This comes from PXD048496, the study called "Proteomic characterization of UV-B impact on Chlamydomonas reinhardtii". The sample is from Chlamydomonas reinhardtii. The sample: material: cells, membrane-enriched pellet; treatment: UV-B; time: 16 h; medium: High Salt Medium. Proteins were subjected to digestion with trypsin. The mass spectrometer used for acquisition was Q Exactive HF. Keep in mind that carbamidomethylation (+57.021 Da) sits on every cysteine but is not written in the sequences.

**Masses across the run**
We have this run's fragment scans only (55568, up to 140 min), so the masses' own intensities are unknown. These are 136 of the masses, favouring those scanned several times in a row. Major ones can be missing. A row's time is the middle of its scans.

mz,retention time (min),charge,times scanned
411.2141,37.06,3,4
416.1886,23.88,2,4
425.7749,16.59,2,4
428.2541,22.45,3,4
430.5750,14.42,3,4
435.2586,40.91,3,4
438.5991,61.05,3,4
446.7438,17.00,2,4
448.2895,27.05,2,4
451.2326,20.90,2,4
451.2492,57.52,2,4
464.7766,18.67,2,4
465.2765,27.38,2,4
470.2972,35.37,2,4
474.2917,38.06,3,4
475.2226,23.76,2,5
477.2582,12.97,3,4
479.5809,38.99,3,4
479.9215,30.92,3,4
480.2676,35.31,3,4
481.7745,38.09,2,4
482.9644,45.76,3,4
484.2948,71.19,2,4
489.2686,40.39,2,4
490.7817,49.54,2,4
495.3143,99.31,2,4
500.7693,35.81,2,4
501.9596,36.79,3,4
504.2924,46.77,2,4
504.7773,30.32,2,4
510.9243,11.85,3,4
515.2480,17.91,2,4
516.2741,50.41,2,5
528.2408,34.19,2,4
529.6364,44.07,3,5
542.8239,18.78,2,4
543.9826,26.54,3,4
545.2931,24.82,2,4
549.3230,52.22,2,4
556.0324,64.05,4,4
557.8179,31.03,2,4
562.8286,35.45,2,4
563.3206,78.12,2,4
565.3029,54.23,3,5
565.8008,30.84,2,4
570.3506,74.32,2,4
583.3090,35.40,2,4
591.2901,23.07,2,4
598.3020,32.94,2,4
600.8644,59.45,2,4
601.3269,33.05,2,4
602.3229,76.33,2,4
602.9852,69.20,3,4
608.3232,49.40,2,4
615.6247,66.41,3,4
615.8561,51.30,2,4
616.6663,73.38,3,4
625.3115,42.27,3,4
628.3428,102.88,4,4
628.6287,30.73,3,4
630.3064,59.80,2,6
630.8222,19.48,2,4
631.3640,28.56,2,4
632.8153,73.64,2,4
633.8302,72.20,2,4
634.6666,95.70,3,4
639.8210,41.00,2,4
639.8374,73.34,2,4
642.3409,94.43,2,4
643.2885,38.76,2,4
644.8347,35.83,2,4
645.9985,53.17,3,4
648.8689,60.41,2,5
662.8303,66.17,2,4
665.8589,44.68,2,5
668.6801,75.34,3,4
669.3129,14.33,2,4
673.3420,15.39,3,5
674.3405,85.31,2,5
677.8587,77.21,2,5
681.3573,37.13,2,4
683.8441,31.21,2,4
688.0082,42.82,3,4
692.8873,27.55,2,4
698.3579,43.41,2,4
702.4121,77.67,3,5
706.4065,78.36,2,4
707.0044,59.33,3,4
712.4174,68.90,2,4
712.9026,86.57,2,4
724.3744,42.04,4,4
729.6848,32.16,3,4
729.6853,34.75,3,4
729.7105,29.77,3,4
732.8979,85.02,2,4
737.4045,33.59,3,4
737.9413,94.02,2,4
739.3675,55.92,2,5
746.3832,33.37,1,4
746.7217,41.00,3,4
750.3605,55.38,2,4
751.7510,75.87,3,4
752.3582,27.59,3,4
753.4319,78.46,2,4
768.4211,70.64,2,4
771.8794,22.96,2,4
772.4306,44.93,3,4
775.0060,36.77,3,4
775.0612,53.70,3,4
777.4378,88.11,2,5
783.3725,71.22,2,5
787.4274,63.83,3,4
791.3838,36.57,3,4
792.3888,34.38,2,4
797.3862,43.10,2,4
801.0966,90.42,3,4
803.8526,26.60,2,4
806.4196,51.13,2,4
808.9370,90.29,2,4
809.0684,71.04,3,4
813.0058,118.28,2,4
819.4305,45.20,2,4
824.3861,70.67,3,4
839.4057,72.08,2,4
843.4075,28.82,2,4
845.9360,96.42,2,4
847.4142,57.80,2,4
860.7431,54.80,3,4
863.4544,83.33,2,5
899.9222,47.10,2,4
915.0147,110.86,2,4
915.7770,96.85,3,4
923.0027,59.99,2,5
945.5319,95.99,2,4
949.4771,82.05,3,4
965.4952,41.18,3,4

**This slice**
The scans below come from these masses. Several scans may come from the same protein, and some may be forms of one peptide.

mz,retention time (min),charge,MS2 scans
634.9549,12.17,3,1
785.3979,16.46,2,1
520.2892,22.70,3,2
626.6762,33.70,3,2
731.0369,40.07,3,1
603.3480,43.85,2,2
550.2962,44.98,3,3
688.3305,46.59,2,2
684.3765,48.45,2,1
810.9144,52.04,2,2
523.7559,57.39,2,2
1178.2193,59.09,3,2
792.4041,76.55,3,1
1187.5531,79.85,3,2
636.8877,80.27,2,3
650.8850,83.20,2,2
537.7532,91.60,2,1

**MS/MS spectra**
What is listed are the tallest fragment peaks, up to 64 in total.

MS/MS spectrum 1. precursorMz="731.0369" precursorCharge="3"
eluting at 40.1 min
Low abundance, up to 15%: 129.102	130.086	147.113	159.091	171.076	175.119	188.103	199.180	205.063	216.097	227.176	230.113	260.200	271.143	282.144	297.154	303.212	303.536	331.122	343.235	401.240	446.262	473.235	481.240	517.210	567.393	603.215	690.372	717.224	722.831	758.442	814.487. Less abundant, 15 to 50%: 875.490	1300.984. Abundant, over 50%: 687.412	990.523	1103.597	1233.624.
Potential peptides:
#1 NTDWVGTSNLIDSTPSTVKR (good)
Source protein: NAD(P)-binding domain-containing protein (CHLRE_03g181250v5, A0A2K3DXT0)
Fragment ions: 159.091 imm. W, 175.119 y1, 188.103 a2, 199.180 int LI-CO, 216.097 b2, 227.176 int LI, 303.212 y2, 331.122 b3, 517.210 b4, 687.412 y6, 875.490 y8, 990.523 y9, 1103.597 y10

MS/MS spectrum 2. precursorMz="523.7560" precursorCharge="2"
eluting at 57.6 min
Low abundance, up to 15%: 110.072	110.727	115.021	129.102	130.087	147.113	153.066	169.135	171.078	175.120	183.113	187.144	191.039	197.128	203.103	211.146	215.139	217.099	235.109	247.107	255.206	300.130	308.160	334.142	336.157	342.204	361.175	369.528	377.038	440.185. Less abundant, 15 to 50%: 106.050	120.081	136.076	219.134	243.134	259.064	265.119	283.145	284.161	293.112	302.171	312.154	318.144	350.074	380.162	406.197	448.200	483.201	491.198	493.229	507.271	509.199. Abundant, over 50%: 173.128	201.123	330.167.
Potential peptides:
#1 SLEYFSTLS (good)
Source protein: Peroxiredoxin (CHLRE_02g114600v5, A8I2V3)
Fragment ions: 106.050 y1, 120.081 imm. F, 136.076 imm. Y, 173.128 a2, 183.113 b2-H2O, 187.144 int TL-CO, 197.128 int TL-H2O, 201.123 b2, 215.139 int TL, 217.099 int FS-H2O, 219.134 y2, 235.109 int FS, 243.134 int LE, 265.119 int EY-CO, 293.112 int EY, 302.171 a3, 312.154 b3-H2O, 318.144 int FST-H2O, 330.167 b3, 336.157 int FST, 406.197 int LEY, 440.185 int EYF, 493.229 b4

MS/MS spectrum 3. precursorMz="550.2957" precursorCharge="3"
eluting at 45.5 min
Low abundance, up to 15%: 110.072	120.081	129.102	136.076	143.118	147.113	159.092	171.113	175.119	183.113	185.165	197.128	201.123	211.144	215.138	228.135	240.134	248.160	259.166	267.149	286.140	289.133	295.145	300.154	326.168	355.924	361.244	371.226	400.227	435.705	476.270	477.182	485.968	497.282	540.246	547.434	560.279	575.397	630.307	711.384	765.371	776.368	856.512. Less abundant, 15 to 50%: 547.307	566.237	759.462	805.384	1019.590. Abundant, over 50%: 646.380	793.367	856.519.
Potential peptides:
#1 GGLGGCKYPLVADLTK (firm)
Source protein: Peroxiredoxin (CHLRE_02g114600v5, A8I2V3)
Fragment ions: 129.102 y1-H2O, 136.076 imm. Y, 143.118 int GL-CO, 147.113 y1, 171.113 int GL, 197.128 int LT-H2O, 211.144 int PL, 215.138 int LT, 228.135 b3, 248.160 y2, 267.149 b4-H2O, 286.140 int VAD, 289.133 int CK, 300.154 int ADL, 361.244 y3, 371.226 y7-H2O++, 476.270 y4, 547.307 y5, 630.307 b7, 646.380 y6, 711.384 y13++, 759.462 y7, 765.371 a8, 793.367 b8, 856.512 y8, 1019.590 y9

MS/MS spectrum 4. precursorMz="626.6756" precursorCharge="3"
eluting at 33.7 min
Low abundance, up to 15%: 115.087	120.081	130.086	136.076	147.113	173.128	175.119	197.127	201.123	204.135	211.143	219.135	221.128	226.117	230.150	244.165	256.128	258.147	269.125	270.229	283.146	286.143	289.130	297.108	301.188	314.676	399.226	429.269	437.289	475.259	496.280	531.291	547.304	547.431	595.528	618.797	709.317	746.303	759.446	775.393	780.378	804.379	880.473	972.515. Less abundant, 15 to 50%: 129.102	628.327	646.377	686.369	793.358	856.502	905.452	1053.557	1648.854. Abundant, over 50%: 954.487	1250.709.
Relative to scan 3, the neutral mass is about 229.14 Da heavier. Shared peaks include that scan's y1, y5, y6, y7 and y8.
Potential peptides:
#1 TKGGLGGCKYPLVADLTK (good)
Source protein: Peroxiredoxin (CHLRE_02g114600v5, A8I2V3)
Fragment ions: 129.102 y1-H2O, 130.086 y1-NH3, 136.076 imm. Y, 147.113 y1, 230.150 b2, 496.280 b6-H2O, 547.304 y5, 646.377 y6, 759.446 y7, 856.502 y8, 880.473 y17-NH3++, 1648.854 y16

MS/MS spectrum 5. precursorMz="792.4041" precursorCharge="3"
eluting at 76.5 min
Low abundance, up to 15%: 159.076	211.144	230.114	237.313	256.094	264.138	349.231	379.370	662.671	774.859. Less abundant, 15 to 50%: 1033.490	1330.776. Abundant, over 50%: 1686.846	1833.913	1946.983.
Potential peptides:
#1 SAAAQLFPGSDIEVFPADLRDR (tentative)
Source protein: NAD(P)-binding domain-containing protein (CHLRE_03g181250v5, A0A2K3DXT0), if the peptide is right
Fragment ions: 159.076 b2, 230.114 b3, 1686.846 y15, 1833.913 y16, 1946.983 y17

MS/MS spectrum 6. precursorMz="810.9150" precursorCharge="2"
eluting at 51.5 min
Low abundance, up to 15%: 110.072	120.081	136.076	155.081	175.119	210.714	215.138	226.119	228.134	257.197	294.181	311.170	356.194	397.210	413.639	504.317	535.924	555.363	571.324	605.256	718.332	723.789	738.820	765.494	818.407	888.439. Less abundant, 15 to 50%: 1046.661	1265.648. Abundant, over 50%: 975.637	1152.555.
Potential peptides:
#1 LNQITYAVLDEADR (firm)
Source protein: RNA helicase (CHLRE_12g539100v5, A0A2K3D5D3)
Fragment ions: 136.076 imm. Y, 175.119 y1, 215.138 int IT, 228.134 b2, 356.194 b3, 605.256 y5, 718.332 y6, 888.439 y8, 1152.555 y10, 1265.648 y11

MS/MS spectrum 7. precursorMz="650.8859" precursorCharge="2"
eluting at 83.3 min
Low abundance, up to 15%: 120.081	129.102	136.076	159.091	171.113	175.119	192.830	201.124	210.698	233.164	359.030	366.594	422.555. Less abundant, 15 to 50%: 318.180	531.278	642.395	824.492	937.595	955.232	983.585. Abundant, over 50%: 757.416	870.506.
Potential peptides:
#1 GLFIIS[Formyl]PTGVLR (good)
Source protein: Peroxiredoxin (CHLRE_02g114600v5, A8I2V3)
Fragment ions: 120.081 imm. F, 171.113 b2, 175.119 y1, 318.180 b3, 642.395 y6, 757.416 y7, 870.506 y8, 983.585 y9

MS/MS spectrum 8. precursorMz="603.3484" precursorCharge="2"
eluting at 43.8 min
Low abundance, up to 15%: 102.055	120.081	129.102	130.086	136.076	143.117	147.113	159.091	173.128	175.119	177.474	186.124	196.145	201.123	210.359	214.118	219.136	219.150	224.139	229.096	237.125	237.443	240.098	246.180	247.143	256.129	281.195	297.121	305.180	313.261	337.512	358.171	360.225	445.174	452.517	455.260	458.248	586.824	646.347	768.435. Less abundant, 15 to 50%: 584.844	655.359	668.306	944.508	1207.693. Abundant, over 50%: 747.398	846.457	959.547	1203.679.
Potential peptides:
#1 FVLVTSVGVER (firm)
Source protein: NAD(P)-binding domain-containing protein (CHLRE_03g181250v5, A0A2K3DXT0)
Fragment ions: 102.055 imm. E, 120.081 imm. F, 173.128 int VT-CO, 175.119 y1, 201.123 int VT, 219.150 a2, 247.143 b2, 360.225 b3, 646.347 y6, 747.398 y7, 846.457 y8, 959.547 y9

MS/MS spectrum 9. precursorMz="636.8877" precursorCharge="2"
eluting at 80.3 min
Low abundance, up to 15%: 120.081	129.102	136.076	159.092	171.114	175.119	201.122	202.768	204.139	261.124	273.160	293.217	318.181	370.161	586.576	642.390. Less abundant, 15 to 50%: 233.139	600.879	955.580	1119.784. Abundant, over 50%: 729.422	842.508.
Relative to scan 7, this peptide measures about 28.00 Da lighter. The peaks in common include that scan's b2, b3, y1 and y6. Moved by the same mass: scan 7's y7 to 729.422, y8 to 842.508, y9 to 955.580.
Potential peptides:
#1 GLFIISPTGVLR (firm)
Source protein: Peroxiredoxin (CHLRE_02g114600v5, A8I2V3)
Fragment ions: 120.081 imm. F, 171.114 b2, 175.119 y1, 201.122 int IS, 318.181 b3, 642.390 y6, 729.422 y7, 842.508 y8, 955.580 y9

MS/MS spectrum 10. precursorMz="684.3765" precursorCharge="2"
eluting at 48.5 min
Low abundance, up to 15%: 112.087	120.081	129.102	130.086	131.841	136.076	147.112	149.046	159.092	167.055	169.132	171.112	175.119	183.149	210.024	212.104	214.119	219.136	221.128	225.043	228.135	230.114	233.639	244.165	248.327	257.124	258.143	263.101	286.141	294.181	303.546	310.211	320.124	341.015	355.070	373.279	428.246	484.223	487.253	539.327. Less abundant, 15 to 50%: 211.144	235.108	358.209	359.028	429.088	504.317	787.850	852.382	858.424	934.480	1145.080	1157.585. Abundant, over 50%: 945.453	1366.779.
Potential peptides:
#1 IPLVSELEEPGGK (firm)
Source protein: Rieske domain-containing protein (CHLRE_10g450550v5, A0A2K3DB48)
Fragment ions: 129.102 y1-H2O, 130.086 y1-NH3, 147.112 y1, 183.149 a2, 211.144 b2, 212.104 int PGG, 310.211 int PLV, 358.209 y4, 487.253 y5, 858.424 y8, 945.453 y9, 1157.585 y11

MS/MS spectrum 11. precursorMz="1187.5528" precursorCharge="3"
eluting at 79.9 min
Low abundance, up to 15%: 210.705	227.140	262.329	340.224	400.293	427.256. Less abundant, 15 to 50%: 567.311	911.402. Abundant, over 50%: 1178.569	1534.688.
Potential peptides:
#1 [Formyl]-VVLSSAAQCPAAQATCGAPASPVCPAVYLDCQGR (tentative)
Source protein: Flagellar associated protein (CHLRE_02g081050v5, A0A2K3E0J7), if the peptide is right
Fragment ions: 227.140 b2, 340.224 b3, 427.256 b4, 567.311 b6-H2O, 911.402 y7, 1178.569 y10

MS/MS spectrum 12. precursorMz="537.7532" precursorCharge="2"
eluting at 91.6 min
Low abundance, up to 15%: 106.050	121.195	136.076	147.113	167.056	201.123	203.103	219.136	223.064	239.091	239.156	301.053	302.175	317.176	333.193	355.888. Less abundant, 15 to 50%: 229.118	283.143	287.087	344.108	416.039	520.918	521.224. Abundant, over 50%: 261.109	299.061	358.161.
Against scan 2, the neutral mass is about 27.99 Da heavier. Recurring here: that scan's y1 and y2. Shifted by that mass: that scan's b2 to 229.118, b3 to 358.161, b4 to 521.224.
Potential peptides:
#1 [Formyl]-SLEYFSTLS (good)
Source protein: Peroxiredoxin (CHLRE_02g114600v5, A8I2V3)
Fragment ions: 106.050 y1, 136.076 imm. Y, 201.123 a2, 219.136 y2, 229.118 b2, 302.175 y3-H2O, 358.161 b3, 521.224 b4

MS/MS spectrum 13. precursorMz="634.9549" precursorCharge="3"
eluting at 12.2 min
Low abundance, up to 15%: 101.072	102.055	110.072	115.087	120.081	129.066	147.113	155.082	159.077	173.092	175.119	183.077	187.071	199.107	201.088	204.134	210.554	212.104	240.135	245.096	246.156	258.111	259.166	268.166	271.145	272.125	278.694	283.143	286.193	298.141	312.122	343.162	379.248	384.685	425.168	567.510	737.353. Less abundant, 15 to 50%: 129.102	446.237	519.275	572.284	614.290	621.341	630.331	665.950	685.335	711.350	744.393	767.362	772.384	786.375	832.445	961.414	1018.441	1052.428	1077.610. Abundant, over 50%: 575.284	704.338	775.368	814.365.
Potential peptides:
#1 GRAEEAAEAGGEAEEAEAR (firm)
Source protein: Uncharacterized protein (CHLRE_07g357450v5, A0A2K3DLS5)
Fragment ions: 102.055 imm. E, 175.119 y1, 246.156 y2, 258.111 int EAG, 272.125 b5++, 343.162 b7++, 446.237 y4, 575.284 y5, 614.290 b6, 685.335 b7, 775.368 y7, 786.375 a8, 814.365 b8, 961.414 y9, 1018.441 y10

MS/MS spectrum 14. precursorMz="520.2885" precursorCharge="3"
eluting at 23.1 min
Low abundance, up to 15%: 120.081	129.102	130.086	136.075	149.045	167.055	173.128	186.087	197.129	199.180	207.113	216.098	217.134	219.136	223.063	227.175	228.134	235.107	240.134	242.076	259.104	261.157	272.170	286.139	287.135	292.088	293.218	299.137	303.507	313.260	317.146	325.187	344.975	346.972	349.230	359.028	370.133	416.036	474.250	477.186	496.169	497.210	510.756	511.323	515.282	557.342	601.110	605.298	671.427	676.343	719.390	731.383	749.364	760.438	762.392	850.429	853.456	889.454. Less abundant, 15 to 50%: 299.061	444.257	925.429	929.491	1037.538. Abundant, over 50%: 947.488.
Potential peptides:
#1 ILVANTPMDTDKIK (good)
Source protein: CCT-beta (CHLRE_09g416750v5, A0A2K3DG23)
Fragment ions: 129.102 y1-H2O, 130.086 y1-NH3, 199.180 a2, 227.175 b2, 287.135 int ANT, 474.250 y8++, 511.323 b5, 719.390 y6, 850.429 y7, 929.491 y8-H2O, 947.488 y8

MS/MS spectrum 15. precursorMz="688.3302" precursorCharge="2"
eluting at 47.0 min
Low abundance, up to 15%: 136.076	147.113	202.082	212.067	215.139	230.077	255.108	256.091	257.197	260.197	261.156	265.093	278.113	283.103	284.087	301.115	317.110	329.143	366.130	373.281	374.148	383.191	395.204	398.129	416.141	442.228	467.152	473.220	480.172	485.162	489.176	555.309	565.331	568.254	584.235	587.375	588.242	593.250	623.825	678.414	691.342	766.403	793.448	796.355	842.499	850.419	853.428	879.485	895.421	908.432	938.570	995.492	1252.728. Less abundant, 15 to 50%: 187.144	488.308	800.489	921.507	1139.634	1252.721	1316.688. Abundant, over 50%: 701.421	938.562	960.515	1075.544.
Potential peptides:
#1 [Formyl]-NSADCVNVDLLK (good)
Source protein: Flagellar associated protein (CHLRE_02g081050v5, A0A2K3E0J7)
Fragment ions: 147.113 y1, 202.082 a2, 212.067 b2-H2O, 230.077 b2, 260.197 y2, 283.103 b3-H2O, 284.087 b3-NH3, 301.115 b3, 329.143 int NVD, 373.281 y3, 374.148 int CVN, 398.129 b4-H2O, 416.141 b4, 442.228 int NVDL, 473.220 int CVNV, 488.308 y4, 489.176 int DCVN, 587.375 y5, 701.421 y6, 800.489 y7, 960.515 y8, 1075.544 y9

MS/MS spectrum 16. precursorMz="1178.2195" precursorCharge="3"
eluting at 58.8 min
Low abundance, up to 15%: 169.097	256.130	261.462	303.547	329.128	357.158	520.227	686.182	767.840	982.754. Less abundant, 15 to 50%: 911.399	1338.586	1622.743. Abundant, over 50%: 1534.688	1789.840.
Potential peptides:
#1 VVLSSAAQCPAAQATCGAPASPVCPAVYLDCQGR (tentative)
Source protein: Flagellar associated protein (CHLRE_02g081050v5, A0A2K3E0J7), if the peptide is right
Fragment ions: 169.097 int PA, 256.130 int PAS, 329.128 int CPA, 357.158 int PVC, 520.227 y4, 911.399 y7, 1338.586 y11, 1789.840 y16

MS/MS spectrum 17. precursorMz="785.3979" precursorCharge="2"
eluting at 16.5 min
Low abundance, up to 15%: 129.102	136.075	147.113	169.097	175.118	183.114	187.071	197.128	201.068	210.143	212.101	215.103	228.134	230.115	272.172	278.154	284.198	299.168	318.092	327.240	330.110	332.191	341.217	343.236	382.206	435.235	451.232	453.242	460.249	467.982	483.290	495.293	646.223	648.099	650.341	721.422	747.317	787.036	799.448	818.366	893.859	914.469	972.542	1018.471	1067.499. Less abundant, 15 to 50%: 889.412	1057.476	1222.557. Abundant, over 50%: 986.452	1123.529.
Potential peptides:
#1 LGLAGTAPAAGDDGAAGGK (firm)
Source protein: ribonuclease Z (CHLRE_01g039900v5, A0A2K3E7B1)
Fragment ions: 129.102 y1-H2O, 147.113 y1, 169.097 int AP, 212.101 int AGT-H2O, 230.115 int AGT, 284.198 b3, 299.168 int GLAG, 332.191 y4, 460.249 y6, 495.293 b6-H2O, 747.317 y9, 818.366 y10, 889.412 y11, 986.452 y12, 1057.476 y13

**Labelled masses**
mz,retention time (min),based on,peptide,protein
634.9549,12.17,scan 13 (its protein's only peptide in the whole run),GRAEEAAEAGGEAEEAEAR,Uncharacterized protein (A0A2K3DLS5) (rests on one peptide)
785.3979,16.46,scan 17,LGLAGTAPAAGDDGAAGGK,ribonuclease Z (A0A2K3E7B1)
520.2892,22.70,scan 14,ILVANTPMDTDKIK,CCT-beta (A0A2K3DG23)
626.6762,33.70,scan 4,TKGGLGGCKYPLVADLTK,Peroxiredoxin (A8I2V3)
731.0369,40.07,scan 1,NTDWVGTSNLIDSTPSTVKR,NAD(P)-binding domain-containing protein (A0A2K3DXT0)
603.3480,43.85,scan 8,FVLVTSVGVER,NAD(P)-binding domain-containing protein (A0A2K3DXT0)
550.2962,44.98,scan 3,GGLGGCKYPLVADLTK,Peroxiredoxin (A8I2V3)
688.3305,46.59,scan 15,[Formyl]-NSADCVNVDLLK,Flagellar associated protein (A0A2K3E0J7)
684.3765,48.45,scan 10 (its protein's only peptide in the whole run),IPLVSELEEPGGK,Rieske domain-containing protein (A0A2K3DB48) (rests on one peptide)
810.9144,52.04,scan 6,LNQITYAVLDEADR,RNA helicase (A0A2K3D5D3)
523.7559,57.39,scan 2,SLEYFSTLS,Peroxiredoxin (A8I2V3)
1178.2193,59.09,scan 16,VVLSSAAQCPAAQATCGAPASPVCPAVYLDCQGR (uncertain),"Flagellar associated protein (A0A2K3E0J7), if the peptide is right"
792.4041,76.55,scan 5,SAAAQLFPGSDIEVFPADLRDR (uncertain),"NAD(P)-binding domain-containing protein (A0A2K3DXT0), if the peptide is right"
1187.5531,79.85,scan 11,[Formyl]-VVLSSAAQCPAAQATCGAPASPVCPAVYLDCQGR (only a guess),"Flagellar associated protein (A0A2K3E0J7), if the peptide is right"
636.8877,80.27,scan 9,GLFIISPTGVLR,Peroxiredoxin (A8I2V3)
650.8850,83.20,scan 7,GLFIIS[Formyl]PTGVLR,Peroxiredoxin (A8I2V3)
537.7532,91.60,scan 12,[Formyl]-SLEYFSTLS,Peroxiredoxin (A8I2V3)

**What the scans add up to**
- Scans 1 and 8: 2 peptides of NAD(P)-binding domain-containing protein (CHLRE_03g181250v5, A0A2K3DXT0). These scans cover residues 137-167 of its 301 residues. Scan 5 may belong here too.
- Scans 2, 3, 4, 7, 9 and 12: 4 peptides of Peroxiredoxin (CHLRE_02g114600v5, A8I2V3). These scans cover residues 89-106, 128-139 and 190-198 of its 198 residues.